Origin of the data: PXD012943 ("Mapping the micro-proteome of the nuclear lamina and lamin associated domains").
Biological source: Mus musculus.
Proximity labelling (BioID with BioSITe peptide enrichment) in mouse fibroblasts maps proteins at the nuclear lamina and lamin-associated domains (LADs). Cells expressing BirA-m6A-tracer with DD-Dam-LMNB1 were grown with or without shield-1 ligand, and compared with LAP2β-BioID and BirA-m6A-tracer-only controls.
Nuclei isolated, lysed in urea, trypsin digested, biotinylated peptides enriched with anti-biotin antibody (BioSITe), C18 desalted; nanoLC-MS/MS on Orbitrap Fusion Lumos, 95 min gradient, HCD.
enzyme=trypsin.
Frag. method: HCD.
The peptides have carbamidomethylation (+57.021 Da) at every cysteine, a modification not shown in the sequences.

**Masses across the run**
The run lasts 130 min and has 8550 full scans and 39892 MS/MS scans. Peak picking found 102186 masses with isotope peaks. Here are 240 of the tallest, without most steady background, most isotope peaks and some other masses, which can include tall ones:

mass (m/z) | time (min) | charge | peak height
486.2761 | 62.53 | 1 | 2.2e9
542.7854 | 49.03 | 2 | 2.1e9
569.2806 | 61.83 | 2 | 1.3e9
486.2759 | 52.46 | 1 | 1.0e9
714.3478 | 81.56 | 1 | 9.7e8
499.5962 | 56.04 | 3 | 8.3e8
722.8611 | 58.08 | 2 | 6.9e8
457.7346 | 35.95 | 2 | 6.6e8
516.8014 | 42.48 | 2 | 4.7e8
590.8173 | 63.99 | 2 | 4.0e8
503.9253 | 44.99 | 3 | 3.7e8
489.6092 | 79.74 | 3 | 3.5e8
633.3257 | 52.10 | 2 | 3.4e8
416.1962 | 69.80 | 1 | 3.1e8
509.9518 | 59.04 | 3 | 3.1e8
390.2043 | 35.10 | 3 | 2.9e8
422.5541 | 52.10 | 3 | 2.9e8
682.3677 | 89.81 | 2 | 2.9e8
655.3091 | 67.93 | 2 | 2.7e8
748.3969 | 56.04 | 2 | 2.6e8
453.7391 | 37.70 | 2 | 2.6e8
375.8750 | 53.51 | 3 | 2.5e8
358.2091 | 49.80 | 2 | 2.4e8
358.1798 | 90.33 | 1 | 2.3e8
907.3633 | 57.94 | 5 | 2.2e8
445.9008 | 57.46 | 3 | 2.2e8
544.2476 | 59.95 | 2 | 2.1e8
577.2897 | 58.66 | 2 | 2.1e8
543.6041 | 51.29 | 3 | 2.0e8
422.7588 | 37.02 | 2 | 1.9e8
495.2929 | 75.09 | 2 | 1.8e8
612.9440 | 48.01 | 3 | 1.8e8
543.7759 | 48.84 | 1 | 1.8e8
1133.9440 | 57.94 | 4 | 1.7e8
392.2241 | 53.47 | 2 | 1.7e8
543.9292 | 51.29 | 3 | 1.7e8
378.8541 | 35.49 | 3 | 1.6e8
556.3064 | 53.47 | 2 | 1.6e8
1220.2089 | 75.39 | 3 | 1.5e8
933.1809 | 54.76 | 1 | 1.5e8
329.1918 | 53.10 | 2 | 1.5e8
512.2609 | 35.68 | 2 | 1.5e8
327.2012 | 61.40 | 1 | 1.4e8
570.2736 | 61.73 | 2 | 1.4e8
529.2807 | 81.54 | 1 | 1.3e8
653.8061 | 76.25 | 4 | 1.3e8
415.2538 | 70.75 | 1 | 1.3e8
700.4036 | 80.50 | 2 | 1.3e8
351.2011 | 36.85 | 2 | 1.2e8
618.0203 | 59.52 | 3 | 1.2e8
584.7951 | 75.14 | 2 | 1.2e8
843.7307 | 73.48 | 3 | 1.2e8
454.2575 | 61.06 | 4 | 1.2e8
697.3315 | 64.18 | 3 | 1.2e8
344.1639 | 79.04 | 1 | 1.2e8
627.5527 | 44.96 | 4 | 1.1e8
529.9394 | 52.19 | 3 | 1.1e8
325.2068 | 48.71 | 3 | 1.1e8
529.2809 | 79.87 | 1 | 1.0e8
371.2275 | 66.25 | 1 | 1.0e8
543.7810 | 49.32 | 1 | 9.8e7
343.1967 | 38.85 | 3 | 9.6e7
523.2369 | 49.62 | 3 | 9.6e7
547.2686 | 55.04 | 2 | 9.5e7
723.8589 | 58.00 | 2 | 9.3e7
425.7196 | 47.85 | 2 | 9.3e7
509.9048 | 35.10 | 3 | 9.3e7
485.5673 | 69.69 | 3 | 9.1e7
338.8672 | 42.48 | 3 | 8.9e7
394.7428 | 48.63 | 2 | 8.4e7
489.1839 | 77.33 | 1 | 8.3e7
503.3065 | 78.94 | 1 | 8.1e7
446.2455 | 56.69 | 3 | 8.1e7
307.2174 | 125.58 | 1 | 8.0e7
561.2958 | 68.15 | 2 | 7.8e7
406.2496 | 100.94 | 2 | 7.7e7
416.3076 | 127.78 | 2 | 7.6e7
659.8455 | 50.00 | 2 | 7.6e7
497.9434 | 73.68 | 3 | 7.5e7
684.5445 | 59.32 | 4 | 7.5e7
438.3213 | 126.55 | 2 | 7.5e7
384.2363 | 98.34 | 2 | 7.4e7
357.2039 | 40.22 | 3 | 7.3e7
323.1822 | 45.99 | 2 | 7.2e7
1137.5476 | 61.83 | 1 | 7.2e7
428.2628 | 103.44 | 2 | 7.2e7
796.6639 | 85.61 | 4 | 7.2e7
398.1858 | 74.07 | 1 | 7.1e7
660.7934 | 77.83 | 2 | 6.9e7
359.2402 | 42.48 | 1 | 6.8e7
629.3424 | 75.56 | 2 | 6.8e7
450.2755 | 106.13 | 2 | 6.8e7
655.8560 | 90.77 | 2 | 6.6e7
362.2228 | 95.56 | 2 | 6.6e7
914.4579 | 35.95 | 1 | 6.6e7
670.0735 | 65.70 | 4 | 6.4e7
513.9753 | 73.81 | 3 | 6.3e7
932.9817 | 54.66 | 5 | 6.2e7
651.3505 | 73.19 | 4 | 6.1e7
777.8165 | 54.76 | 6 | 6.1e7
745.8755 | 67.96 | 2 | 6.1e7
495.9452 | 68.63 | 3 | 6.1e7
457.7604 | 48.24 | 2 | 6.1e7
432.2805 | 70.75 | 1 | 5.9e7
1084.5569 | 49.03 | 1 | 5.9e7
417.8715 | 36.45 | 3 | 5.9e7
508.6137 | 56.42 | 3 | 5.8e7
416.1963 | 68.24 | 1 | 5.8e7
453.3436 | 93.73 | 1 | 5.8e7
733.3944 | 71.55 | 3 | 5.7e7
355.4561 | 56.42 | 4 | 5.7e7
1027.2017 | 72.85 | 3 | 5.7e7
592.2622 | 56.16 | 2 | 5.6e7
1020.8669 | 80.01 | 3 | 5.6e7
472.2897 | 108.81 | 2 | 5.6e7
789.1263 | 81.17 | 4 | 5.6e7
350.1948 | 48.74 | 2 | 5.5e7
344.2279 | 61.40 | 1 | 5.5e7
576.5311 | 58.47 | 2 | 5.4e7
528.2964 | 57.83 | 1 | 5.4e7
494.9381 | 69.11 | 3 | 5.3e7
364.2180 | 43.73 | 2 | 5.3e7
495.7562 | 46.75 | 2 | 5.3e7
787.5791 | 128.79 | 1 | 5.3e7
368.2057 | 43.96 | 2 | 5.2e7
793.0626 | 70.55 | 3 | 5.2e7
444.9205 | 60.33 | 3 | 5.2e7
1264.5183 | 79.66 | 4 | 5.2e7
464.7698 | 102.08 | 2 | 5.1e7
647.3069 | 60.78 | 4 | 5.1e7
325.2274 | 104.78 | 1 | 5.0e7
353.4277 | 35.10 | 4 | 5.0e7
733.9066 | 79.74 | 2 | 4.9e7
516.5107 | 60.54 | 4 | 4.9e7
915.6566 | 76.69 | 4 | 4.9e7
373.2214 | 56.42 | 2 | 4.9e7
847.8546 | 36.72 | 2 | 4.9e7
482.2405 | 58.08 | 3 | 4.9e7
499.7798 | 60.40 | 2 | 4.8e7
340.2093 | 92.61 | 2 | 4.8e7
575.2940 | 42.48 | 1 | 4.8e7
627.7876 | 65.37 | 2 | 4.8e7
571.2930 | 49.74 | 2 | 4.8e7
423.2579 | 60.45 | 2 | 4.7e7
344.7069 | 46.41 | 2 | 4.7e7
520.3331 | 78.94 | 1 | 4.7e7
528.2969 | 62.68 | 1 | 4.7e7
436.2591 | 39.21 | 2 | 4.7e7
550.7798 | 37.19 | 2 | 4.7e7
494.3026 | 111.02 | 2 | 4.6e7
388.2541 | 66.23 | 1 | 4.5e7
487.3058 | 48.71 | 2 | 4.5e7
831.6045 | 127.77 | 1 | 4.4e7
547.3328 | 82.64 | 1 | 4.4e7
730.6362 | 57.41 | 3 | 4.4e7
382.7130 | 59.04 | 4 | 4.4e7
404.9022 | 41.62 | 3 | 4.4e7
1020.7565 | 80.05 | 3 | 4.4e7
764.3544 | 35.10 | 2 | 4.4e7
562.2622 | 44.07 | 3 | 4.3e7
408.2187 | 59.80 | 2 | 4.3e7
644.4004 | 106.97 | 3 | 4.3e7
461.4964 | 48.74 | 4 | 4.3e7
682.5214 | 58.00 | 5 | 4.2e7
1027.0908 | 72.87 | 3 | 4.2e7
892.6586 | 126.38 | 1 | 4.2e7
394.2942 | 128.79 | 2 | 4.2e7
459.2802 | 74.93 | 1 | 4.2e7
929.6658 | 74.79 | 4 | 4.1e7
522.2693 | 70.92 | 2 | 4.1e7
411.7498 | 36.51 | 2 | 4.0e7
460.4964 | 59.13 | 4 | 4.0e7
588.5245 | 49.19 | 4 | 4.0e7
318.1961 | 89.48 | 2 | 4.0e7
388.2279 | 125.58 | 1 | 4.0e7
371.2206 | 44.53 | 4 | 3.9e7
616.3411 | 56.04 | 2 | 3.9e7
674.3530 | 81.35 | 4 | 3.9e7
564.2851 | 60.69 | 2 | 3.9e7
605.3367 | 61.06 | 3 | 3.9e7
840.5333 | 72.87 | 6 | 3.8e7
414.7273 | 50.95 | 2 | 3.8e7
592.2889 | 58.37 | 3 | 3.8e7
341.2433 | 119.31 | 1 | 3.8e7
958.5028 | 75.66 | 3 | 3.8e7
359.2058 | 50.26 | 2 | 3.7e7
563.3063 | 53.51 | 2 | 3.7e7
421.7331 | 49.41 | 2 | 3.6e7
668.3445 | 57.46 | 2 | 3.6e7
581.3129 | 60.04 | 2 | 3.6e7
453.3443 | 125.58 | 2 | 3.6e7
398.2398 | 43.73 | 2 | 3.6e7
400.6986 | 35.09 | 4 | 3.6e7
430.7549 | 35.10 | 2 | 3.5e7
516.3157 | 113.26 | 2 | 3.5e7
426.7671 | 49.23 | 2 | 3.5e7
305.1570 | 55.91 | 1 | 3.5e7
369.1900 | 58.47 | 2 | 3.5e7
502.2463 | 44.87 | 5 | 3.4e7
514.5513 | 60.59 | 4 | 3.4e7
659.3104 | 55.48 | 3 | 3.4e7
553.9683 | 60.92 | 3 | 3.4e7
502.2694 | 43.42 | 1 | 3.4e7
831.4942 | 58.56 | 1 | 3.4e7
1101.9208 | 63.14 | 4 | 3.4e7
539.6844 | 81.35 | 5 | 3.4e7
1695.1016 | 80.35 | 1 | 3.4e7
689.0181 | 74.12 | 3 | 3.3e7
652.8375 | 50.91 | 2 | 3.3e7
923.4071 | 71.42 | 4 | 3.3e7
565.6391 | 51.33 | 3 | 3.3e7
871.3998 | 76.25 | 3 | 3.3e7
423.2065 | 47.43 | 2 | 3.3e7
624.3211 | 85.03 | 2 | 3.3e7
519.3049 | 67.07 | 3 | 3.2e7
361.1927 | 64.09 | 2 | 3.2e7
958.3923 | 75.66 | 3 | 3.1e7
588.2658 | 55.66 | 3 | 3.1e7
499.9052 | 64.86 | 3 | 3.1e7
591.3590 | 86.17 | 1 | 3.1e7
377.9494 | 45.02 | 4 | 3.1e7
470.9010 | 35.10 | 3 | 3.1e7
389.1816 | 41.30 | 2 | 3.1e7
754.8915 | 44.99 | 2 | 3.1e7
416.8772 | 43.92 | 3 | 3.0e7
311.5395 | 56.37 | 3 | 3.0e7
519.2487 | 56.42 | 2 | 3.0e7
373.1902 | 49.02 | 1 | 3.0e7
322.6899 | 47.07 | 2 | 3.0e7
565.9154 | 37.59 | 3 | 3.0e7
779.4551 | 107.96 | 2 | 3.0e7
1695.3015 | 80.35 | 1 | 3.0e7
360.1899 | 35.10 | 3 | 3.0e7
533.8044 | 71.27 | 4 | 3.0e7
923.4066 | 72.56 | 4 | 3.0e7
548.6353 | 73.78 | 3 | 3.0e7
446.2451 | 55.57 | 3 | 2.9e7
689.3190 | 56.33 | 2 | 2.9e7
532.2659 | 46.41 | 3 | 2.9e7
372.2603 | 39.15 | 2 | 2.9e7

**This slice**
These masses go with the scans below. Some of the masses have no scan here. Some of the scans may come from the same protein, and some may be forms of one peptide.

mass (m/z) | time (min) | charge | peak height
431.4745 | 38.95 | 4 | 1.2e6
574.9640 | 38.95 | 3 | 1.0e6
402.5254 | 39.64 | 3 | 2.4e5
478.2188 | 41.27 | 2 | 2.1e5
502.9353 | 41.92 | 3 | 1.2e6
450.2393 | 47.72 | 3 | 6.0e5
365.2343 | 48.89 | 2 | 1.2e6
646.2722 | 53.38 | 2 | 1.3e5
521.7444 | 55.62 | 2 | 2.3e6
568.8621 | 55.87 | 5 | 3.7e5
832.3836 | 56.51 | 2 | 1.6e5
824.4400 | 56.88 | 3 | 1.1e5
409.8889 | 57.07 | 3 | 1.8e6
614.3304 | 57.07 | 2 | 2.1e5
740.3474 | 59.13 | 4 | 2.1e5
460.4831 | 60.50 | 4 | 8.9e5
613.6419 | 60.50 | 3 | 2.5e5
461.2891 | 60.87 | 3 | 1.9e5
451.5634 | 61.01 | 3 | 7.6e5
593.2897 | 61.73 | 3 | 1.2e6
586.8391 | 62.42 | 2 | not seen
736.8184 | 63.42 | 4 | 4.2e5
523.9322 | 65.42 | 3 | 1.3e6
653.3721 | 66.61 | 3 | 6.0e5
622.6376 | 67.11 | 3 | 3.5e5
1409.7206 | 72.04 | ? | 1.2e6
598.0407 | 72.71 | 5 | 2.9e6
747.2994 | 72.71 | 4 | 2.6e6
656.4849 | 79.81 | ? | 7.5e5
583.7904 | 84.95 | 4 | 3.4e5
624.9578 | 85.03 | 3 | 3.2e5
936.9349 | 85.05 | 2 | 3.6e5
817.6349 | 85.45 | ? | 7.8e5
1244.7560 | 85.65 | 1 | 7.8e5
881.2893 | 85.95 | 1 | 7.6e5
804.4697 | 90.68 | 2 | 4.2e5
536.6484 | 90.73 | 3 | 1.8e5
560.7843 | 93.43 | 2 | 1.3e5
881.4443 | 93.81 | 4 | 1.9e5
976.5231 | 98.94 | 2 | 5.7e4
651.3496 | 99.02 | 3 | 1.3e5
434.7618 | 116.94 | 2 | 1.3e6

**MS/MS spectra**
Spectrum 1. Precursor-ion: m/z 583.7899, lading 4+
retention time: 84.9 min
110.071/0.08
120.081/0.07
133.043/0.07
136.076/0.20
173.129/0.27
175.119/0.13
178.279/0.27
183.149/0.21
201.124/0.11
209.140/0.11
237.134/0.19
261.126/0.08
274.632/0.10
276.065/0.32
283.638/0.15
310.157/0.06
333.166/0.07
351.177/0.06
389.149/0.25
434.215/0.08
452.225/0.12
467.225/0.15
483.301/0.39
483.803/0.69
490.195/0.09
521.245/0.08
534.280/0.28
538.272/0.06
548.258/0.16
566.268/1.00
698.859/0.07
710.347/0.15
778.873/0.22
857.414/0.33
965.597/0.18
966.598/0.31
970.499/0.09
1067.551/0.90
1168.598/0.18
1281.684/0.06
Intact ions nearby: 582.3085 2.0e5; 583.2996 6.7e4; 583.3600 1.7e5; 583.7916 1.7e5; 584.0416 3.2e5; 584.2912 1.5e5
Identified fragments:
175.119	y1 +R
467.225	y3 +YE
710.347	y5 +KD
857.414	y6 +F
970.499	y7 +I
1067.551	y8 +P
534.280	y8(2+)
1168.598	y9 +T
1281.684	y10 +L
698.859	y11(2+) +D
778.873	y12(2+) +C
237.134	b2 +HV
351.177	b3 +N
452.225	b4 +T
566.268	b5 +N
283.638	b5(2+)
333.166	b3-18
434.215	b4-18
548.258	b5-18
274.632	b5-18(2+)
209.140	a2
538.272	a5
276.065	int(CD)
389.149	int(LCD)
490.195	int(CDLT)
110.071	imm H
120.081	imm F
133.043	imm C(cam)
136.076	imm Y
Match: HVNTNPLCDLTPIFKDYER (0.99)
Protein: Nuclear pore complex protein Nup50 (Nup50, Q9JIH2)

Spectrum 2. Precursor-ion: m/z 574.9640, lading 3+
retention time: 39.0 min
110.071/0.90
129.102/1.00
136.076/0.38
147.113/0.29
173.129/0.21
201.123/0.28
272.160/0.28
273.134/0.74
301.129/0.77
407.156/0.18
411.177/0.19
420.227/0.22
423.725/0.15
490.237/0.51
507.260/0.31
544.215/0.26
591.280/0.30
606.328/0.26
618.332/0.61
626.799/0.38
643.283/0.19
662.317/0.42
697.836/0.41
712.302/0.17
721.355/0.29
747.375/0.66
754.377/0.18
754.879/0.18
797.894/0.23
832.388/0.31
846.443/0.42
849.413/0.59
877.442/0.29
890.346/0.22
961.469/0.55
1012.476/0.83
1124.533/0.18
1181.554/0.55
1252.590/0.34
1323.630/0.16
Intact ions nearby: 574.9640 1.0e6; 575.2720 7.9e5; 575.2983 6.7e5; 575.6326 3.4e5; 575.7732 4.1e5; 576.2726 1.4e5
Identified fragments:
490.237	y4
618.332	y5 +K
747.375	y6 +E
846.443	y7 +V
423.725	y7(2+)
961.469	y8 +D
1124.533	y9 +Y
1181.554	y10 +G
591.280	y10(2+)
1252.590	y11 +A
626.799	y11(2+)
1323.630	y12 +A
662.317	y12(2+)
697.836	y13(2+) +A
754.377	y14(2+) +L
797.894	y15(2+) +S
877.442	b9
173.129	int(SL-28)
201.123	int(SL)
272.160	int(SLA)
407.156	int(AGYD)
136.076	imm Y
754.879	y14(2+) 13C
Match: KSLAAAGYDVEKNNSR (0.99)
Protein: Histone H1.1 (H1-1, P43275)
Looks chimeric with: HYQDVSCLK (2+, m/z 575.27): y1 147.113, b2 301.129, y3 420.227, y4 507.260, b4 544.215, y5 606.328, b5 643.283, y6 721.355, y7 849.413, b7 890.346, y8 1012.476

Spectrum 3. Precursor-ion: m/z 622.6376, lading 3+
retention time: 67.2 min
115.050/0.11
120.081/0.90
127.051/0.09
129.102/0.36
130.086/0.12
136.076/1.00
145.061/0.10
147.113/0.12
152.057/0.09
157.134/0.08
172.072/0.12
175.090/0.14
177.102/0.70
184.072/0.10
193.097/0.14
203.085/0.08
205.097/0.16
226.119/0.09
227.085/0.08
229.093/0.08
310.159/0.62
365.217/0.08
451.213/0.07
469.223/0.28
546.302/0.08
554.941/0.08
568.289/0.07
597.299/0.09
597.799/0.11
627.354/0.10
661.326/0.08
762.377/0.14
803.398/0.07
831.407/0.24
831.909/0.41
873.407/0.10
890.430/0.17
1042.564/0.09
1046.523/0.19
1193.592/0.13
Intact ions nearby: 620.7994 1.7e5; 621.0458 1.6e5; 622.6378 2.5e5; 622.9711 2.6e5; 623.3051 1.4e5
Identified fragments:
147.113	y1 +K
546.302	y4 +RQD
661.326	y5 +D
762.377	y6 +T
890.430	y7 +Q
1046.523	y9 +GV
1193.592	y10 +F
597.299	y10(2+)
831.407	y13(2+) +GGK[Biotin]
205.097	b2 +GF
129.102	y1-18
130.086	y1-17
873.407	y7-17
177.102	a2
115.050	int(GG)
469.223	int(GGK[Biotin])
120.081	imm F
597.799	y10(2+) 13C
831.909	y13(2+) 13C
Match: GFGGK[Biotin]FGVQTDRQDK (0.85); alternatively none of these (0.15)
Protein: Src substrate cortactin (Cttn, Q60598)

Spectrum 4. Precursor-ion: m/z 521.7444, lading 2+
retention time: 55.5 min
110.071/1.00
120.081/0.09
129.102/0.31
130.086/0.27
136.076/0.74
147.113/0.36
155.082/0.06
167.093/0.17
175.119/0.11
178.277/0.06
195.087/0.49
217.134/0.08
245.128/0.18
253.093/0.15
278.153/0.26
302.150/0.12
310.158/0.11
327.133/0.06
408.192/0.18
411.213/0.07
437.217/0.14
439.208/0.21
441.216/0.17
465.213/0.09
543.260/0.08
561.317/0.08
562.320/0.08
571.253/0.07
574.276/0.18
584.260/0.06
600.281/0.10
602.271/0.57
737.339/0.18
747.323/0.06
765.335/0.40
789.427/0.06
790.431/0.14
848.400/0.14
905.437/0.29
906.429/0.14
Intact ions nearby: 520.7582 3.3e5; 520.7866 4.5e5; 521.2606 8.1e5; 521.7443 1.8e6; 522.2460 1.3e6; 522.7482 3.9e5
Identified fragments:
147.113	y1 +K
278.153	y2 +M
441.216	y3 +Y
848.400	y6 +PFY
195.087	b2 +HG
439.208	b4 +PF
602.271	b5 +Y
765.335	b6 +Y
129.102	y1-18
130.086	y1-17
584.260	b5-18
747.323	b6-18
167.093	a2
411.213	a4
574.276	a5
737.339	a6
155.082	int(GP)
217.134	int(PF-28)
245.128	int(PF)
302.150	int(GPF)
327.133	int(YY)
408.192	int(PFY)
465.213	int(GPFY)
571.253	int(PFYY)
110.071	imm H
120.081	imm F
136.076	imm Y
Match: HGPFYYMK (0.99)
Protein: MKIAA1125 protein (Zmynd8, Q8CHB3)

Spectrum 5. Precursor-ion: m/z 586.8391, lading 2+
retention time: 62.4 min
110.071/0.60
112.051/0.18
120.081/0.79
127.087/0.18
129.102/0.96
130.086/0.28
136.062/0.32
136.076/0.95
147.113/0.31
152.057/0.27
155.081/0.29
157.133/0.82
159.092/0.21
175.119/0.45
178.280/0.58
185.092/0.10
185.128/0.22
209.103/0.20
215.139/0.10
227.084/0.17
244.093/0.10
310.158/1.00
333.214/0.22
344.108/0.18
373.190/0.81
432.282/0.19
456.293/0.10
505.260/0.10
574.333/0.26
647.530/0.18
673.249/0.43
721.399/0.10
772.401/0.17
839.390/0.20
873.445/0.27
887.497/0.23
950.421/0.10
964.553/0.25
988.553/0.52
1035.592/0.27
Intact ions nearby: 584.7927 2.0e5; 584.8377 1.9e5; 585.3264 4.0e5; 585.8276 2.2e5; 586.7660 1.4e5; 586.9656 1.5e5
Identified fragments:
147.113	y1 +K
333.214	y3 +SV
432.282	y4 +V
887.497	y6 +TK[Biotin]
988.553	y7 +T
185.128	b2 +AI
129.102	y1-18
130.086	y1-17
157.133	a2
Match: AITTK[Biotin]VSVK (0.90)
Protein: Histone H1.1 (H1-1, P43275)

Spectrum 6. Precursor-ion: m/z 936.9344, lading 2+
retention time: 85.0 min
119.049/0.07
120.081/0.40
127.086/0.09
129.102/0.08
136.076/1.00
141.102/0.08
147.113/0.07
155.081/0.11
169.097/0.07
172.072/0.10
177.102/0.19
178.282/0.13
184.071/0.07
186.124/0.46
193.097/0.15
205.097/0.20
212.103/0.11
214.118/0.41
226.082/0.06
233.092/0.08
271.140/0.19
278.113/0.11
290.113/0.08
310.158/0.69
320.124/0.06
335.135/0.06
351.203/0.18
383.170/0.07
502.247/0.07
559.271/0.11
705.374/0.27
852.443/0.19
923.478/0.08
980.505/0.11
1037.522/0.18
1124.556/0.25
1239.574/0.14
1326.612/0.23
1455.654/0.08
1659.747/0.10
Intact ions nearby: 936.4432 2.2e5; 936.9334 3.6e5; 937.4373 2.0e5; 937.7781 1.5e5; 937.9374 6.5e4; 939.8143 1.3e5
Identified fragments:
147.113	y1 +K
351.203	y3 +GF
705.374	y4 +K[Biotin]
852.443	y5 +F
923.478	y6 +A
980.505	y7 +G
1037.522	y8 +G
1124.556	y9 +S
1239.574	y10 +D
1326.612	y11 +S
1455.654	y12 +E
1659.747	y14 +GF
214.118	b2 +NV
271.140	b3 +G
129.102	y1-18
186.124	a2
177.102	int(GF-28)
205.097	int(GF)
502.247	int(FK[Biotin])
559.271	int(FK[Biotin]G)
120.081	imm F
Match: NVGFESDSGGAFK[Biotin]GFK (0.90)
Protein: Nuclear pore complex protein Nup50 (Nup50, Q9JIH2)

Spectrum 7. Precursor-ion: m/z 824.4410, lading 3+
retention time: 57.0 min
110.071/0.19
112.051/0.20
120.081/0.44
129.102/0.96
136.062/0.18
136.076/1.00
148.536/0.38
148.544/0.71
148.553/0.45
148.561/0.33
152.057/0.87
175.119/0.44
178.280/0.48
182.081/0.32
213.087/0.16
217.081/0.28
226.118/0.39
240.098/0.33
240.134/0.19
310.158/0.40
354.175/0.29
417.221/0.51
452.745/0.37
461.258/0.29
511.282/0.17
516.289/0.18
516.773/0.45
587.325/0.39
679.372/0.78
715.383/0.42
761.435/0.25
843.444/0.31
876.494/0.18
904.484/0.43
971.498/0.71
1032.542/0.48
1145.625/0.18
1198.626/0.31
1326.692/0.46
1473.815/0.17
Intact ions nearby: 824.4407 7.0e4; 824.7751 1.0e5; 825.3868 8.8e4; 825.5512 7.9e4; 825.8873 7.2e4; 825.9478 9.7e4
Identified fragments:
175.119	y1 +R
417.221	y3 +QN
516.289	y4 +V
587.325	y5 +A
715.383	y6 +Q
843.444	y7 +Q
971.498	y8 +Q
1198.626	y10 +QV
1326.692	y11 +Q
511.282	b2 +K[Biotin]R
679.372	b4 +PA
904.484	b6 +PQ
452.745	b6(2+)
1032.542	b7 +Q
516.773	b7(2+)
1145.625	b8 +I
226.118	int(PQ)
354.175	int(PQQ)
Match: K[Biotin]RPAPQQIQQVQQQAVQNR (0.90)
Protein: SWI/SNF-related matrix-associated actin-dependent regulator of chromatin subfamily D member 1 (Smarcd1, Q61466)

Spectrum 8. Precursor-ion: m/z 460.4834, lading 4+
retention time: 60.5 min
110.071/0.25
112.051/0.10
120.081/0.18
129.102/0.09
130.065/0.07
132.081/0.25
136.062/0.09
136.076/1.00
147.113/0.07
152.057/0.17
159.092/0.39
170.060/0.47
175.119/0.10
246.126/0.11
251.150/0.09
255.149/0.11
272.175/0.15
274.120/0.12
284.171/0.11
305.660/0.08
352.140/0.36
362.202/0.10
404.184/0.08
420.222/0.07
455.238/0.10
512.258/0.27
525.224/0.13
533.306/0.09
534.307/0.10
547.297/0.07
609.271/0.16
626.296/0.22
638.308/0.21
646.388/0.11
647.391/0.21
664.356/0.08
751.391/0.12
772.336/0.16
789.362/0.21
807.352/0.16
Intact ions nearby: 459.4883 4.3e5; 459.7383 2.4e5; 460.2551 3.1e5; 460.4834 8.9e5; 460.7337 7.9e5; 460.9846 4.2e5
Identified fragments:
147.113	y1 +K
284.171	y2 +H
455.238	y4 +GN
512.258	y5 +G
626.296	y6 +N
789.362	y7 +Y
664.356	b5
129.102	y1-18
609.271	y6-17
772.336	y7-17
404.184	b6-17(2+)
272.175	a2
246.126	int(CI-28)
251.150	int(LH)
274.120	int(CI)
525.224	int(LHNC)
110.071	imm H
136.076	imm Y
159.092	imm W
Match: WILHNCIIYNGGNHK (0.99)
Protein: MKIAA1125 protein (Zmynd8, Q8CHB3)

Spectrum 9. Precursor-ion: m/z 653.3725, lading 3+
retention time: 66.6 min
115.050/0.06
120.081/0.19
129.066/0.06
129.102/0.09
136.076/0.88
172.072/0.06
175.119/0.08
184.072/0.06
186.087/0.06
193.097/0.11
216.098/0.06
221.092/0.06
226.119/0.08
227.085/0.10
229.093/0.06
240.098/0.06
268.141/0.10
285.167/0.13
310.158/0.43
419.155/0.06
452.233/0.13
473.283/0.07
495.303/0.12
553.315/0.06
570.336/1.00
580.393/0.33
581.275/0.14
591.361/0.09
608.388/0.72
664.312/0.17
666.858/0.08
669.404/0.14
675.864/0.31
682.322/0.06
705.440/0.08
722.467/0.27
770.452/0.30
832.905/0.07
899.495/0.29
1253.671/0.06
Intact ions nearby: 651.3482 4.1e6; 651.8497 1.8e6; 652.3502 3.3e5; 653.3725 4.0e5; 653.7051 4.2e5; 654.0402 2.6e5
Identified fragments:
175.119	y1 +R
473.283	y4 +AVQ
570.336	y5 +P
669.404	y6 +V
770.452	y7 +T
899.495	y8 +E
1253.671	y9 +K[Biotin]
675.864	y10(2+) +P
285.167	b2 +QR
495.303	b4 +PL
608.388	b5 +L
705.440	b6 +P
553.315	y5-17
666.858	y10-18(2+)
268.141	b2-17
591.361	b5-17
580.393	a5
452.233	int(PK[Biotin])
581.275	int(PK[Biotin]E)
682.322	int(PK[Biotin]ET)
Match: QRPLLPK[Biotin]ETVPAVQR (0.90)
Protein: MKIAA1125 protein (Zmynd8, Q8CHB3)

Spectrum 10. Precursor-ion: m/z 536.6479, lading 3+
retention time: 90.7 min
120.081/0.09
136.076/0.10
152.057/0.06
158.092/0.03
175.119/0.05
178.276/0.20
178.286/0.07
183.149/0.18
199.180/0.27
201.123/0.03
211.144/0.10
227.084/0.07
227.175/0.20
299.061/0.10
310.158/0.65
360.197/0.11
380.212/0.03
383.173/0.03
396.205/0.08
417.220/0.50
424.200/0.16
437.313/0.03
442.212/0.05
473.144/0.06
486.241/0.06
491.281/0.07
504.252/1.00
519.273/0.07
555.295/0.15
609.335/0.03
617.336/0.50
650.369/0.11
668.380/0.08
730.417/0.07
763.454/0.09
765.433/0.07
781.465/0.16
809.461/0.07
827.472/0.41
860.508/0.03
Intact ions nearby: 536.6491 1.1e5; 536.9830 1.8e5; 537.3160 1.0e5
Identified fragments:
175.119	y1 +R
360.197	y4 +GAG
417.220	y5 +G
504.252	y6 +S
617.336	y7 +L
730.417	y8 +L
827.472	y9 +P
227.175	b2 +IL
781.465	b5 +LSK[Biotin]
158.092	y1-17
486.241	y6-18
809.461	y9-18
763.454	b5-18
860.508	b6-18
199.180	a2
183.149	int(PL-28)
201.123	int(LS)
211.144	int(PL)
424.200	int(SK[Biotin]-18)
442.212	int(SK[Biotin])
555.295	int(LSK[Biotin])
668.380	int(LLSK[Biotin])
Match: ILLSK[Biotin]PLLSGGAGR (0.90)
Protein: MKIAA1125 protein (Zmynd8, Q8CHB3)

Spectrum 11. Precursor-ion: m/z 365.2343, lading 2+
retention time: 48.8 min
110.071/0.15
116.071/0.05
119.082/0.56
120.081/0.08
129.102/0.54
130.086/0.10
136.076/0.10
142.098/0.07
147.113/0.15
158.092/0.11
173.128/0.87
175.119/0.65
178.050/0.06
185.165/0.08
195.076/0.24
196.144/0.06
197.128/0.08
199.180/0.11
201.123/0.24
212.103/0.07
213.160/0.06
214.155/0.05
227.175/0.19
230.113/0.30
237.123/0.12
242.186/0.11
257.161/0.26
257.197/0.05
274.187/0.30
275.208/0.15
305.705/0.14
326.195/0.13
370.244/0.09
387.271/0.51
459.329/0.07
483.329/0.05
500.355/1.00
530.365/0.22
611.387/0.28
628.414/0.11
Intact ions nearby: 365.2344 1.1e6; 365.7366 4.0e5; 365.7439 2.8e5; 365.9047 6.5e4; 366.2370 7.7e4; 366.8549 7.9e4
Identified fragments:
175.119	y1 +R
387.271	y3 +VL
500.355	y4 +I
230.113	b3 +AAS
158.092	y1-17
370.244	y3-17
483.329	y4-17
212.103	b3-18
Match: AASIVLR (0.25); alternatively none of these (0.75)
Protein: Rap guanine nucleotide exchange factor 4 (Rapgef4, Q9EQZ6), if the peptide is right

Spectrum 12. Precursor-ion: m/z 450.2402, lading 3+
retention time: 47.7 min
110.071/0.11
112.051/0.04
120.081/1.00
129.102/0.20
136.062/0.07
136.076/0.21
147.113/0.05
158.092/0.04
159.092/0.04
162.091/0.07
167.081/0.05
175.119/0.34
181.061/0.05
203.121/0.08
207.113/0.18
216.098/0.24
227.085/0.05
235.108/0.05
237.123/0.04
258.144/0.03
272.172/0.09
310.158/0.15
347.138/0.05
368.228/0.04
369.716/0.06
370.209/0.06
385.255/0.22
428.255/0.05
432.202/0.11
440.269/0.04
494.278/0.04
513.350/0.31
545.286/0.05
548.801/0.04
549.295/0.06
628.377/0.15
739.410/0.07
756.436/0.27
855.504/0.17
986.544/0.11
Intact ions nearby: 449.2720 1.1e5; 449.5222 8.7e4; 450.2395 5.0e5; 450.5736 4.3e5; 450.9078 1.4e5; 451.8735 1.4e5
Identified fragments:
175.119	y1 +R
385.255	y3 +PL
513.350	y4 +K
628.377	y5 +D
756.436	y6 +Q
855.504	y7 +V
428.255	y7(2+)
986.544	y8 +M
235.108	b2 +FS
158.092	y1-17
368.228	y3-17
739.410	y6-17
369.716	y6-18(2+)
370.209	y6-17(2+)
548.801	y9-18(2+)
549.295	y9-17(2+)
207.113	a2
216.098	int(SQ)
347.138	int(SQM)
120.081	imm F
Match: FSQMVQDKPLR (0.99)
Protein: Coiled-coil domain-containing protein 86 (Ccdc86, Q9JJ89)

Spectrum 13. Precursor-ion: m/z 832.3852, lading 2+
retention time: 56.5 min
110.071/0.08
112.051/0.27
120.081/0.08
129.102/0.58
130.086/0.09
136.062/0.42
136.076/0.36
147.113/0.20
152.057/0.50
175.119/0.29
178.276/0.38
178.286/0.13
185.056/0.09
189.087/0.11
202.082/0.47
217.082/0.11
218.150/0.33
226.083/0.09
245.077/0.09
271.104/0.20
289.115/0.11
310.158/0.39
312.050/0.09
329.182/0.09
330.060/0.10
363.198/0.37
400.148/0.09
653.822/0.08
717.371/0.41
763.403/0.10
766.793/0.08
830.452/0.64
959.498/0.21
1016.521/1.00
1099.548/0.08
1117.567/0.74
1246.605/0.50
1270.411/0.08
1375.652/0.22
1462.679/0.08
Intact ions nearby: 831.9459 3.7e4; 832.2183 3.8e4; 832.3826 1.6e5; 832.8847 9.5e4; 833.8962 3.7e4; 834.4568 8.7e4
Identified fragments:
175.119	y1 +R
363.198	y3 +ST
717.371	y4 +K[Biotin]
830.452	y5 +L
959.498	y6 +E
1016.521	y7 +G
1117.567	y8 +T
1246.605	y9 +E
1375.652	y10 +E
1462.679	y11 +S
202.082	b2 +SN
289.115	b3 +S
1099.548	y8-18
185.056	b2-17
271.104	b3-18
400.148	b4-18
189.087	int(ST)
217.082	int(SE)
Match: SNSEETGELK[Biotin]STR (0.90)
Protein: Coiled-coil domain-containing protein 86 (Ccdc86, Q9JJ89)

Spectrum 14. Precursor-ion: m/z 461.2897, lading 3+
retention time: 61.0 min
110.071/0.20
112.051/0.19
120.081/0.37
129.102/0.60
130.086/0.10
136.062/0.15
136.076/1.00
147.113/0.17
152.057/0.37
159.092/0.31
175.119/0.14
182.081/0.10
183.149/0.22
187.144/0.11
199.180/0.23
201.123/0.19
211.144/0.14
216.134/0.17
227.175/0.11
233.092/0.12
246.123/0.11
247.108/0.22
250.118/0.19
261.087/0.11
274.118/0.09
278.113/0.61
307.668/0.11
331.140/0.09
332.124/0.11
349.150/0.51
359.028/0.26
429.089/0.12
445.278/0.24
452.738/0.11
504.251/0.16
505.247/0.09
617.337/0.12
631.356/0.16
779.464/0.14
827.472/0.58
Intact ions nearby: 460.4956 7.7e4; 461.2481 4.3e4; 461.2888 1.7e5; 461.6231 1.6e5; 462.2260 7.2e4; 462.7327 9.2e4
Compared with scan 10, this peptide measures about 226.07 Da lighter. The peaks in common include that scan's b2, y1, y6, y7 and y9.
Identified fragments:
175.119	y1 +R
504.251	y6
617.337	y7 +L
827.472	y9 +PL
227.175	b2 +IL
199.180	a2
Match: ILLSKPLLSGGAGR (0.90)
Protein: MKIAA1125 protein (Zmynd8, Q8CHB3)

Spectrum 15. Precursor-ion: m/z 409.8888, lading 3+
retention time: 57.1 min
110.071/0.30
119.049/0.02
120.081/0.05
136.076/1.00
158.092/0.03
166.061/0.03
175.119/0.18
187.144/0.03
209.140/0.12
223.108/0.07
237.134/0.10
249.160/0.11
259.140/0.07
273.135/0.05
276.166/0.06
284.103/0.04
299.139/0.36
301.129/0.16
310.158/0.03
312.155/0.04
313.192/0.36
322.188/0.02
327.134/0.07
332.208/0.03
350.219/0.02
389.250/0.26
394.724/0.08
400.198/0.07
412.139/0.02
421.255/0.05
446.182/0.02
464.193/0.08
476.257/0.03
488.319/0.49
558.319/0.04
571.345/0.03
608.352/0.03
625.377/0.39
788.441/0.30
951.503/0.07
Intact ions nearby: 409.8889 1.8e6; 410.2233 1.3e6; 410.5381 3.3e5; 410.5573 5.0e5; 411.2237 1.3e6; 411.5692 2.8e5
Identified fragments:
175.119	y1 +R
276.166	y2 +T
389.250	y3 +I
488.319	y4 +V
625.377	y5 +H
313.192	y5(2+)
788.441	y6 +Y
394.724	y6(2+)
951.503	y7 +Y
476.257	y7(2+)
158.092	y1-17
608.352	y5-17
249.160	a2
209.140	int(HV-28)
237.134	int(HV)
273.135	int(YH-28)
299.139	int(YY-28)
301.129	int(YH)
327.134	int(YY)
350.219	int(HVI)
400.198	int(YHV)
464.193	int(YYH)
110.071	imm H
136.076	imm Y
Match: IYYYHVITR (0.99)
Protein: Histone-lysine N-methyltransferase SETD2 (Setd2, E9Q5F9)

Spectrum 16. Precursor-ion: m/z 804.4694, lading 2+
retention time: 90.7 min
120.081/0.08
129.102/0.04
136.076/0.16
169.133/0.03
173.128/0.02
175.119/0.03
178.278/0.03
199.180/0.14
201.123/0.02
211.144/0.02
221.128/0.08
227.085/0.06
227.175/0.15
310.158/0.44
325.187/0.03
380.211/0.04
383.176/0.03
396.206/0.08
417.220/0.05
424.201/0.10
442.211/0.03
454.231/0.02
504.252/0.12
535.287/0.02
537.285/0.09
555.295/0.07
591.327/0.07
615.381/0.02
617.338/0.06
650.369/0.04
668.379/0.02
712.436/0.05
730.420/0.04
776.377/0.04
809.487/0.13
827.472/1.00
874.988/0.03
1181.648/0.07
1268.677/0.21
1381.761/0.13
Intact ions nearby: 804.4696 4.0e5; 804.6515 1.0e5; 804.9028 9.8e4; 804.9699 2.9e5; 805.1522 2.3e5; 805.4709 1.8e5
The same neutral mass as scan 10, in a different charge state and at about the same time. The peaks in common include scan 10's b2, y1, y5, y6, y7, y8 and y9.
Identified fragments:
175.119	y1 +R
417.220	y5
504.252	y6 +S
617.338	y7 +L
730.420	y8 +L
827.472	y9 +P
1181.648	y10 +K[Biotin]
591.327	y10(2+)
1268.677	y11 +S
1381.761	y12 +L
227.175	b2 +IL
199.180	a2
173.128	int(LS-28)
201.123	int(LS)
211.144	int(PL)
424.201	int(SK[Biotin]-18)
442.211	int(SK[Biotin])
537.285	int(LSK[Biotin]-18)
555.295	int(LSK[Biotin])
668.379	int(LLSK[Biotin])
Match: ILLSK[Biotin]PLLSGGAGR (0.90)
Protein: MKIAA1125 protein (Zmynd8, Q8CHB3)

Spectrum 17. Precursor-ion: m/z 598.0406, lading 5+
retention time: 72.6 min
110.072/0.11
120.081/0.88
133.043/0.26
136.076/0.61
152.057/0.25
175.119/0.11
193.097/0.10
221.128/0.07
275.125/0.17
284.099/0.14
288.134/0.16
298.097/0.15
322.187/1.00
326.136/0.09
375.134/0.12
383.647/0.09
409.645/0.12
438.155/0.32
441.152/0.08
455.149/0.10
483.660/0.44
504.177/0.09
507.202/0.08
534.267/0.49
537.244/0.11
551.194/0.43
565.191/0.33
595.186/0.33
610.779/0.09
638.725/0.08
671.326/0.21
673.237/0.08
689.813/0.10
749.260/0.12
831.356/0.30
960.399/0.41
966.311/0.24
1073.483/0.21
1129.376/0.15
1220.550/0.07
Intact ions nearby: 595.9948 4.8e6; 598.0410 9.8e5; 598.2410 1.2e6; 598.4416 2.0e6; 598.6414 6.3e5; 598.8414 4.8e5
Identified fragments:
175.119	y1 +R
322.187	y2 +F
534.267	y4 +PD
671.326	y5 +H
831.356	y6 +C
960.399	y7 +E
1073.483	y8 +L
537.244	y8(2+)
1220.550	y9 +F
610.779	y9(2+)
689.813	y11(2+) +GT
275.125	b2 +HH
595.186	b4 +CC
298.097	b4(2+)
749.260	b6 +PG
375.134	b6(2+)
455.149	b7(2+) +C
966.311	b8 +G
483.660	b8(2+)
1129.376	b9 +Y
565.191	b9(2+)
638.725	b10(2+) +F
110.072	imm H
120.081	imm F
133.043	imm C(cam)
136.076	imm Y
Match: HHCCPGCGYFCTAGTFLECHPDFR (0.99)
Protein: Histone-lysine N-methyltransferase EHMT2 (Ehmt2, Q9Z148)

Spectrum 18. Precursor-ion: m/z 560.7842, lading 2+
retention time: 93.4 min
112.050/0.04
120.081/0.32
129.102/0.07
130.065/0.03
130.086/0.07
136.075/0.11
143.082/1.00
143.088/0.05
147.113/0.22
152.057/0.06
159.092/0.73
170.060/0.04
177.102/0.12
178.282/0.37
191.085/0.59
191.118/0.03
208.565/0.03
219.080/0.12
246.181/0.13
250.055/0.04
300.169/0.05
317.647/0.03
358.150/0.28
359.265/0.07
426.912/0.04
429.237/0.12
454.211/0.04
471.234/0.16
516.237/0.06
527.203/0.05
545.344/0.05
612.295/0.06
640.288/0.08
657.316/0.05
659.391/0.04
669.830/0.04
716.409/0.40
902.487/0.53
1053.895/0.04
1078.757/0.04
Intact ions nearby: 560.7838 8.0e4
Identified fragments:
147.113	y1 +K
246.181	y2 +V
359.265	y3 +L
545.344	y4 +W
659.391	y5 +N
716.409	y6 +G
902.487	y7 +W
219.080	b2 +SM
129.102	y1-18
130.086	y1-17
191.085	a2
300.169	int(WL)
358.150	int(WGN)
471.234	int(GNWL)
159.092	imm W
Match: SMWGNWLVK (0.99)
Protein: CDK5 regulatory subunit-associated protein 2 (Cdk5rap2, Q8K389)

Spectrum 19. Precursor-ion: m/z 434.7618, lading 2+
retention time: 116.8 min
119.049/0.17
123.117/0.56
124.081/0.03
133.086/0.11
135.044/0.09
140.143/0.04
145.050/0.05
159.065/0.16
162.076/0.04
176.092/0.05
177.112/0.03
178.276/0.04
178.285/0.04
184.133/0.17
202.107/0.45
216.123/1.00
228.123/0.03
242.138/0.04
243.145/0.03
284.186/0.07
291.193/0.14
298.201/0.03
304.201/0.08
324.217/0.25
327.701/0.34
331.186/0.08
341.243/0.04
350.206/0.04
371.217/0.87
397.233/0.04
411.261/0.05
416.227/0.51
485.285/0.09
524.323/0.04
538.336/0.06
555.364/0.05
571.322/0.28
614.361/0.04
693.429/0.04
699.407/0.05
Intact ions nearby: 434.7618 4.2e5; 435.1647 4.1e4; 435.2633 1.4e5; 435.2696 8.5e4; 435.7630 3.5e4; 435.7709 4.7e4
Identified fragments: -
Match: no reliable match

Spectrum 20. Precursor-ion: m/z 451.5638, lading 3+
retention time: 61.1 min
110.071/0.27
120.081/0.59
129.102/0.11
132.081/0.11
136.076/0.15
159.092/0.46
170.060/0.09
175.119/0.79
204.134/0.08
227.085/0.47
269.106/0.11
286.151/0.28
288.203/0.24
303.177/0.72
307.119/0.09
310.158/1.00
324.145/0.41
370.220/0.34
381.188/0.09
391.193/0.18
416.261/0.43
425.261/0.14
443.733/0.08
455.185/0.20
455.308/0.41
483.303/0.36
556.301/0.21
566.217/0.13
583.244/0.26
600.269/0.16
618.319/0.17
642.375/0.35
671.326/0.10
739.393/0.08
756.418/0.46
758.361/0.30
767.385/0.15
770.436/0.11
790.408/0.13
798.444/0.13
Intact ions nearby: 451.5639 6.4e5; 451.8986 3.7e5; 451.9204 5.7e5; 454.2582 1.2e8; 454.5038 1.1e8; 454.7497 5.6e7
Identified fragments:
175.119	y1 +R
303.177	y2 +Q
416.261	y3 +I
770.436	y4 +K[Biotin]
324.145	b2 +WH
455.185	b3 +M
583.244	b4 +Q
286.151	y2-17
566.217	b4-17
110.071	imm H
159.092	imm W
Match: WHMQK[Biotin]IQR (0.90)
Protein: MKIAA1125 protein (Zmynd8, Q8CHB3)

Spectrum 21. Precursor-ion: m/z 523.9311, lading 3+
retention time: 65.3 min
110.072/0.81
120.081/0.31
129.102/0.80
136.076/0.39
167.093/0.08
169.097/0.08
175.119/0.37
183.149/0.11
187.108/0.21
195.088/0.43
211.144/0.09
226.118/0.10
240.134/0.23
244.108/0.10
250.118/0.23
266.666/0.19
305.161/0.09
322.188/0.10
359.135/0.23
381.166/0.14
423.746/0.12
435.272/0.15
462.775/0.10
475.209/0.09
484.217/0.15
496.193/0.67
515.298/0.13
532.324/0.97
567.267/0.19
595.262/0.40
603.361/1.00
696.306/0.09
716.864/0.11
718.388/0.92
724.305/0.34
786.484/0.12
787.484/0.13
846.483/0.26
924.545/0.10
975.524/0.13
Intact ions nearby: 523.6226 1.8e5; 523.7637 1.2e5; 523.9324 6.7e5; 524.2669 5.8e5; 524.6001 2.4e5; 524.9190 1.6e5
Identified fragments:
175.119	y1 +R
322.188	y2 +F
435.272	y3 +L
532.324	y4 +P
266.666	y4(2+)
603.361	y5 +A
718.388	y6 +D
846.483	y7 +K
423.746	y7(2+)
975.524	y8 +E
716.864	y12(2+)
195.088	b2 +HG
381.166	b3 +W
496.193	b4 +D
595.262	b5 +V
724.305	b6 +E
484.217	b8(2+) +KD
305.161	y2-17
515.298	y4-17
475.209	b8-18(2+)
167.093	a2
567.267	a5
696.306	a6
169.097	int(AP)
183.149	int(PL-28)
211.144	int(PL)
244.108	int(GW)
359.135	int(GWD)
110.072	imm H
120.081	imm F
Match: HGWDVEKDAPLFR (0.99)
Protein: Interferon regulatory factor 2 (Irf2, P23906)

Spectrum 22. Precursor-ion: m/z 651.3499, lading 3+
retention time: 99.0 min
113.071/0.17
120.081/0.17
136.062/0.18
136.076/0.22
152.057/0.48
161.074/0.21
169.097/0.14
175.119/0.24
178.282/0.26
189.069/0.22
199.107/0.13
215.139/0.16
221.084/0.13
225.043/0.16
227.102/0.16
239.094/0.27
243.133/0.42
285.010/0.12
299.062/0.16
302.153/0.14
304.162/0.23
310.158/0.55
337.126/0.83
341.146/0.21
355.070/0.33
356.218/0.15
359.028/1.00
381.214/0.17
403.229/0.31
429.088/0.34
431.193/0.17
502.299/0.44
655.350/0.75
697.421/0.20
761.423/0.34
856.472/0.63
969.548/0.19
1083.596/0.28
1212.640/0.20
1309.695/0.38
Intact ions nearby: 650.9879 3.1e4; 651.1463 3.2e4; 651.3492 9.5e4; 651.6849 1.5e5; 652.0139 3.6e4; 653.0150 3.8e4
Identified fragments:
175.119	y1 +R
304.162	y2 +E
403.229	y3 +V
502.299	y4 +V
856.472	y5 +K[Biotin]
969.548	y6 +I
1083.596	y7 +N
1212.640	y8 +E
1309.695	y9 +P
655.350	y9(2+)
761.423	y11(2+) +IV
189.069	b2 +GM
302.153	b3 +L
431.193	b4 +E
161.074	a2
341.146	int(PEN)
356.218	int(LEI)
Match: GMLEIVPENIK[Biotin]VVER (0.90)
Protein: Nuclear receptor corepressor 1 (Ncor1, Q60974)

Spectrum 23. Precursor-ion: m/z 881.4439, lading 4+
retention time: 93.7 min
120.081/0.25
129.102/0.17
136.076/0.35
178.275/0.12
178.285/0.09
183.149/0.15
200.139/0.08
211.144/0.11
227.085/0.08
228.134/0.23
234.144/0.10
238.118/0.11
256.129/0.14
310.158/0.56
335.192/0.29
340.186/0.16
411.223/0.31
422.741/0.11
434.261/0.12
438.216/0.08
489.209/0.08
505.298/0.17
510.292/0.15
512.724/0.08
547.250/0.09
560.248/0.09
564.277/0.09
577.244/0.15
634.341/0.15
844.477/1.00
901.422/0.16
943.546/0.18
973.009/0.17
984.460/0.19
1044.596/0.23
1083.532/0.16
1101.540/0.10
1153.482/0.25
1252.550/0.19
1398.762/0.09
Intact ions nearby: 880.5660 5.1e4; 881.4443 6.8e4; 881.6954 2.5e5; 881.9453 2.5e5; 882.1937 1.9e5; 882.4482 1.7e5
Identified fragments:
234.144	y2 +SK
335.192	y3 +T
434.261	y4 +V
505.298	y5 +A
634.341	y6 +E
844.477	y8 +PI
422.741	y8(2+)
943.546	y9 +V
1044.596	y10 +T
1398.762	y11 +K[Biotin]
973.009	y16(2+)
489.209	b4
560.248	b5 +A
512.724	b9(2+)
1153.482	b10 +E
577.244	b10(2+)
1252.550	b11 +V
129.102	y1-18
183.149	int(PI-28)
200.139	int(VQ-28)
211.144	int(PI)
228.134	int(VQ)
238.118	int(PSA-18)
256.129	int(PSA)
340.186	int(PIE)
411.223	int(PIEA)
510.292	int(PIEAV)
547.250	int(PSAYQ)
901.422	int(PSAYQK[Biotin])
120.081	imm F
136.076	imm Y
Match: MDKNASTFEEVVQVPSAYQK[Biotin]TVPIEAVTSK (0.90)
Protein: Src substrate cortactin (Cttn, Q60598)

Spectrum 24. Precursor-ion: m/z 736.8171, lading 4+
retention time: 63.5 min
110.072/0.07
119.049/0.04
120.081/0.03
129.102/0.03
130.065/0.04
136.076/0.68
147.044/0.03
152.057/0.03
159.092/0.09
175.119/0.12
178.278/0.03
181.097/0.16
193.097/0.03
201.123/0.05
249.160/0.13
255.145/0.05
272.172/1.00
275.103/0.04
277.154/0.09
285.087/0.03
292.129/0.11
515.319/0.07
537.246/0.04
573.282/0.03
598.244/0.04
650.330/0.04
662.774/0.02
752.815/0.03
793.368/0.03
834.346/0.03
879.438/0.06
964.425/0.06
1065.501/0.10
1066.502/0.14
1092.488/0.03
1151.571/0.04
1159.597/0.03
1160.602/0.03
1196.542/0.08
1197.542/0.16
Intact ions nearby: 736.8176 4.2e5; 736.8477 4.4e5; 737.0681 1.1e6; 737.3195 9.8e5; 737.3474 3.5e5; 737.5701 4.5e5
Identified fragments:
175.119	y1 +R
272.172	y2 +P
573.282	y4 +WD
793.368	y6 +GY
964.425	y8 +GN
1092.488	y9 +Q
292.129	b2 +YQ
255.145	y2-17
275.103	b2-17
110.072	imm H
136.076	imm Y
159.092	imm W
Match: YQQSTEHYGGTHNYWQGNGYWDPR (0.90)
Protein: Histone-lysine N-methyltransferase SETD2 (Setd2, E9Q5F9)

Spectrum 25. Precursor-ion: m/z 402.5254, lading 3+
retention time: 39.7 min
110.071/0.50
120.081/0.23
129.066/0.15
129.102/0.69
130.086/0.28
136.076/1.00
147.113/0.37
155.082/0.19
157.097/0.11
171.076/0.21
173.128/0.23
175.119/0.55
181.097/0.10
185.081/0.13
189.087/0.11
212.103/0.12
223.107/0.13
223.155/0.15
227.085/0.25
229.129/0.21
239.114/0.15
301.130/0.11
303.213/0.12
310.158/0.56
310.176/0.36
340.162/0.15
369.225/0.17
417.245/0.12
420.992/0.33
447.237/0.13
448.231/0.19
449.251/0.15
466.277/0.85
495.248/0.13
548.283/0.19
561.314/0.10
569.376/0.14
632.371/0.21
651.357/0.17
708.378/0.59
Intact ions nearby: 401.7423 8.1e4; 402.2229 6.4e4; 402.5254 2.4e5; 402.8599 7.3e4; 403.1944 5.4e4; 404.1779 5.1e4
Identified fragments:
175.119	y1 +R
417.245	y3 +LE
632.371	y5 +SK
136.076	imm Y
Match: YCSYSKLER (0.90)
Protein: Histone-lysine N-methyltransferase SETD2 (Setd2, E9Q5F9)

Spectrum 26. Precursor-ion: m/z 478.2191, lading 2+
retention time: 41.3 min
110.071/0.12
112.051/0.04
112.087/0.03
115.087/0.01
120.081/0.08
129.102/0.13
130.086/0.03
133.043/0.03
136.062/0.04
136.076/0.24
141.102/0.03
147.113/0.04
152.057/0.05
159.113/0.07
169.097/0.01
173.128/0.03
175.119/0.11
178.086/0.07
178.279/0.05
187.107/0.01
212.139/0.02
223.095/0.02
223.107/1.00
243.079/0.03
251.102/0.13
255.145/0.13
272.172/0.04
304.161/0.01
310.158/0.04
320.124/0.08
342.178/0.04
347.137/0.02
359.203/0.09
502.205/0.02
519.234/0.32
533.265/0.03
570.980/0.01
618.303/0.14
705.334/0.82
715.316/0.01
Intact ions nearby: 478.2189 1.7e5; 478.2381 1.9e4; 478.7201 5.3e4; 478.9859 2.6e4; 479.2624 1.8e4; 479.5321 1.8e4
Identified fragments:
175.119	y1 +R
272.172	y2 +P
359.203	y3 +S
519.234	y4 +C
618.303	y5 +V
705.334	y6 +S
251.102	b2 +SY
255.145	y2-17
342.178	y3-17
502.205	y4-17
320.124	b3-18
223.107	a2
159.113	int(SV-28)
169.097	int(SV-18)
187.107	int(SV)
347.137	int(SVC)
112.087	imm R-17
133.043	imm C(cam)
136.076	imm Y
Match: SYSVCSPR (0.99)
Protein: Integrator complex subunit 6 (Ints6, Q6PCM2)

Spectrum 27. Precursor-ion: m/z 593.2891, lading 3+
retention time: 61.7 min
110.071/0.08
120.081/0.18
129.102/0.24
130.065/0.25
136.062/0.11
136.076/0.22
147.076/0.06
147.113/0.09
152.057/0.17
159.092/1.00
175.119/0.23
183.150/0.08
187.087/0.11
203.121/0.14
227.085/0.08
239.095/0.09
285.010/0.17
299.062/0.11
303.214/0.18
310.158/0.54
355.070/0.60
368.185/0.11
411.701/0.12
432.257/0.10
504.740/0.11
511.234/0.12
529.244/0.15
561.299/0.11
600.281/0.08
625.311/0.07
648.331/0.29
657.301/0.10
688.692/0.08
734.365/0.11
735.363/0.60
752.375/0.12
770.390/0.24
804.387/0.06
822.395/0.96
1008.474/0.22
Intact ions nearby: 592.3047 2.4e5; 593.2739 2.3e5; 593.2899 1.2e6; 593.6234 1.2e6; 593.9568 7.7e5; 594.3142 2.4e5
Identified fragments:
175.119	y1 +R
303.214	y2 +K
432.257	y3 +E
561.299	y4 +E
648.331	y5 +S
735.363	y6 +S
368.185	y6(2+)
822.395	y7 +S
411.701	y7(2+)
1008.474	y8 +W
504.740	y8(2+)
625.311	y11(2+) +AGL
529.244	b3 +SSK[Biotin]
600.281	b4 +A
657.301	b5 +G
770.390	b6 +L
804.387	y7-18
511.234	b3-18
752.375	b6-18
147.076	a2
159.092	imm W
Match: SSK[Biotin]AGLWSSSEEKR (0.80); alternatively none of these (0.20)
Protein: MKIAA1125 protein (Zmynd8, Q8CHB3), if the peptide is right

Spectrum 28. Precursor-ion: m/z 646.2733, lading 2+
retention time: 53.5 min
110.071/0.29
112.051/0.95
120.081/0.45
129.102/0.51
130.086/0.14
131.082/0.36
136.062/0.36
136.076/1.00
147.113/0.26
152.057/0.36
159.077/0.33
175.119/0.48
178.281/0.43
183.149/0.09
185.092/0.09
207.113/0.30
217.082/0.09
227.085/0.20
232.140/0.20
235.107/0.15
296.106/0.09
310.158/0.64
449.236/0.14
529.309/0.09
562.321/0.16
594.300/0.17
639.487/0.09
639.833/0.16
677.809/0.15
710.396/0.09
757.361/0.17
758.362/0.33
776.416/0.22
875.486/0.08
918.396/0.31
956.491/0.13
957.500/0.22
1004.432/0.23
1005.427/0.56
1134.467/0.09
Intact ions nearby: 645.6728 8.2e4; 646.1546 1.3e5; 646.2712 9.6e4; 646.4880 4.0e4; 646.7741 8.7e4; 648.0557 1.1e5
Identified fragments:
175.119	y1 +R
232.140	y2 +G
594.300	y5 +SQF
757.361	y6 +Y
1004.432	y8 +SC
159.077	b2 +SA
131.082	a2
120.081	imm F
136.076	imm Y
Match: SAESCYSQFGR (0.99)
Protein: Histone-lysine N-methyltransferase SETD2 (Setd2, E9Q5F9)

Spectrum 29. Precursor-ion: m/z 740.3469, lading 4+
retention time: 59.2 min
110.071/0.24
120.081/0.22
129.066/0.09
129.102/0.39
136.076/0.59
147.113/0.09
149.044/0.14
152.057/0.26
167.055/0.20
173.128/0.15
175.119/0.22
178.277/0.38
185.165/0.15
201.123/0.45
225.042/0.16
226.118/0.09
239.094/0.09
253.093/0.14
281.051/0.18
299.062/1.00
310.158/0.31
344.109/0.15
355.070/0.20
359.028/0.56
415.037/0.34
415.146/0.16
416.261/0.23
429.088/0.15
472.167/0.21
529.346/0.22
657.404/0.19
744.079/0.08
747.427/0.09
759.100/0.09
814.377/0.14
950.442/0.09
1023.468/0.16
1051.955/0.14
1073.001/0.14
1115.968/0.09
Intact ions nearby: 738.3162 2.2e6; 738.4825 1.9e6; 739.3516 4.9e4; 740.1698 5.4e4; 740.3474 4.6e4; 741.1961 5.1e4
Identified fragments:
175.119	y1 +R
416.261	y3 +IQ
529.346	y4 +I
657.404	y5 +Q
1023.468	y16(2+)
1073.001	y17(2+) +V
814.377	b7
1115.968	b18(2+)
Match: GRQSQQEVEEEEREEEEEAQIIQR (0.90)
Protein: Something about silencing protein 10 (Utp3, Q9JI13)

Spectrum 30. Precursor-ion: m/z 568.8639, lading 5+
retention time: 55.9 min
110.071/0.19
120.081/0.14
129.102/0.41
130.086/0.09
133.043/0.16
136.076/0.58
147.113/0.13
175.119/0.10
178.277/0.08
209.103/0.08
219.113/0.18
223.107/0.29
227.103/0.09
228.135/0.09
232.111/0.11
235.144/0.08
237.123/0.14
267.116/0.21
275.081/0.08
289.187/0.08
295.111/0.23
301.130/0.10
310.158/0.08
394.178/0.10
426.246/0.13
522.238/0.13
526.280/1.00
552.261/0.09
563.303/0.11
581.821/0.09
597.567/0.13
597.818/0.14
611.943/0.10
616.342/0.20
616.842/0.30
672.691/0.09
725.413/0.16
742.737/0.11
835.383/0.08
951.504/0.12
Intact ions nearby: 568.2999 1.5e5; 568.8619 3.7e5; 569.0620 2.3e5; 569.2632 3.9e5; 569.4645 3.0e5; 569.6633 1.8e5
Identified fragments:
147.113	y1 +K
289.187	y3 +AA
426.246	y4 +H
563.303	y5 +H
835.383	y15(2+)
295.111	b2 +YM
394.178	b3 +V
522.238	b4 +Q
129.102	y1-18
130.086	y1-17
267.116	a2
228.135	int(LGG)
275.081	int(GGC)
110.071	imm H
133.043	imm C(cam)
136.076	imm Y
Match: YMVQLGGCVYSKEEDGSTCLHHAAK (0.90)
Protein: Histone-lysine N-methyltransferase EHMT2 (Ehmt2, Q9Z148)

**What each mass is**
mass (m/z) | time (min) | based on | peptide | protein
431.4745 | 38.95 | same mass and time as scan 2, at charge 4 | KSLAAAGYDVEKNNSR | H1-1
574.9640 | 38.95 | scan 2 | KSLAAAGYDVEKNNSR | H1-1
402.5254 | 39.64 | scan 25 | YCSYSKLER | Setd2
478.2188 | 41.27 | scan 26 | SYSVCSPR | Ints6
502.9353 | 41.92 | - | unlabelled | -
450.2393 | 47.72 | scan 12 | FSQMVQDKPLR | Ccdc86
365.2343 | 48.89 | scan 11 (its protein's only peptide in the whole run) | AASIVLR (only a guess) | Rapgef4, if the peptide is right (rests on one peptide)
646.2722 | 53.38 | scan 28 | SAESCYSQFGR | Setd2
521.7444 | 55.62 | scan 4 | HGPFYYMK | Zmynd8
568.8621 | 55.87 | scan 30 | YMVQLGGCVYSKEEDGSTCLHHAAK | Ehmt2
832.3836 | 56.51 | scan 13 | SNSEETGELK[Biotin]STR | Ccdc86
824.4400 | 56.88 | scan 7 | K[Biotin]RPAPQQIQQVQQQAVQNR | Smarcd1
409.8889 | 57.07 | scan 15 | IYYYHVITR | Setd2
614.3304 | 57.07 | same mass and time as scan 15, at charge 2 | IYYYHVITR | Setd2
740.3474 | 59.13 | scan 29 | GRQSQQEVEEEEREEEEEAQIIQR | Utp3
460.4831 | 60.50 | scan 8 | WILHNCIIYNGGNHK | Zmynd8
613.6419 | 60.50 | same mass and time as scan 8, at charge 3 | WILHNCIIYNGGNHK | Zmynd8
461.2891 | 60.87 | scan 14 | ILLSKPLLSGGAGR | Zmynd8
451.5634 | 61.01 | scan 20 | WHMQK[Biotin]IQR | Zmynd8
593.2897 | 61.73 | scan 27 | SSK[Biotin]AGLWSSSEEKR (uncertain) | Zmynd8, if the peptide is right
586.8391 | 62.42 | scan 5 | AITTK[Biotin]VSVK | H1-1
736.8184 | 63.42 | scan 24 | YQQSTEHYGGTHNYWQGNGYWDPR | Setd2
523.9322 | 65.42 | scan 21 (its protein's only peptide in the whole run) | HGWDVEKDAPLFR | Irf2 (rests on one peptide)
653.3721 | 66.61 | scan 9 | QRPLLPK[Biotin]ETVPAVQR | Zmynd8
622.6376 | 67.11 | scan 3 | GFGGK[Biotin]FGVQTDRQDK | Cttn
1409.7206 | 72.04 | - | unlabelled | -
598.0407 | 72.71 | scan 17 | HHCCPGCGYFCTAGTFLECHPDFR | Ehmt2
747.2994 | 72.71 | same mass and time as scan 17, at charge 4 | HHCCPGCGYFCTAGTFLECHPDFR | Ehmt2
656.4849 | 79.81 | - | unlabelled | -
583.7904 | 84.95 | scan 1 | HVNTNPLCDLTPIFKDYER | Nup50
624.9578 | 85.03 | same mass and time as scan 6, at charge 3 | NVGFESDSGGAFK[Biotin]GFK | Nup50
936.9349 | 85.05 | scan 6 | NVGFESDSGGAFK[Biotin]GFK | Nup50
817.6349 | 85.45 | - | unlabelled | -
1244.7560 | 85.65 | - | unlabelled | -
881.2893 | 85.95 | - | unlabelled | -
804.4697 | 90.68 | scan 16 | ILLSK[Biotin]PLLSGGAGR | Zmynd8
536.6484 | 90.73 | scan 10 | ILLSK[Biotin]PLLSGGAGR | Zmynd8
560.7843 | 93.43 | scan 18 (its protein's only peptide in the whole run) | SMWGNWLVK | Cdk5rap2 (rests on one peptide)
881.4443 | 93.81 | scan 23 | MDKNASTFEEVVQVPSAYQK[Biotin]TVPIEAVTSK | Cttn
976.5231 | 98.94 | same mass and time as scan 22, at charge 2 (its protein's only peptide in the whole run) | GMLEIVPENIK[Biotin]VVER | Ncor1 (rests on one peptide)
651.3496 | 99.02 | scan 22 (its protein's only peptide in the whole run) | GMLEIVPENIK[Biotin]VVER | Ncor1 (rests on one peptide)
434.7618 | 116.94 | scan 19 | unlabelled | -

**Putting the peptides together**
- Scans 1 and 6: 2 peptides of Nuclear pore complex protein Nup50 (Nup50, Q9JIH2). These scans cover residues 47-62 and 173-191 of its 466 residues.
- Scans 2 and 5: 2 peptides of Histone H1.1 (H1-1, P43275). These scans cover residues 66-81 and 117-125 of its 213 residues.
- Scans 3 and 23: 2 peptides of Src substrate cortactin (Cttn, Q60598). These scans cover residues 231-245 and 317-346 of its 546 residues.
- Scans 4, 8, 9, 10, 14, 16 and 20: 5 peptides of MKIAA1125 protein (Zmynd8, Q8CHB3). These scans cover residues 85-92, 241-255, 431-444, 830-844 and 860-867 of its 1253 residues. Scan 27 may belong here too.
- Scans 12 and 13: 2 peptides of Coiled-coil domain-containing protein 86 (Ccdc86, Q9JJ89). These scans cover residues 39-51 and 320-330 of its 426 residues.
- Scans 15, 24, 25 and 28: 4 peptides of Histone-lysine N-methyltransferase SETD2 (Setd2, E9Q5F9). These scans cover residues 378-386, 1115-1125, 1260-1283 and 2378-2386 of its 2537 residues.
- Scans 17 and 30: 2 peptides of Histone-lysine N-methyltransferase EHMT2 (Ehmt2, Q9Z148). These scans cover residues 544-567 and 789-813 of its 1263 residues.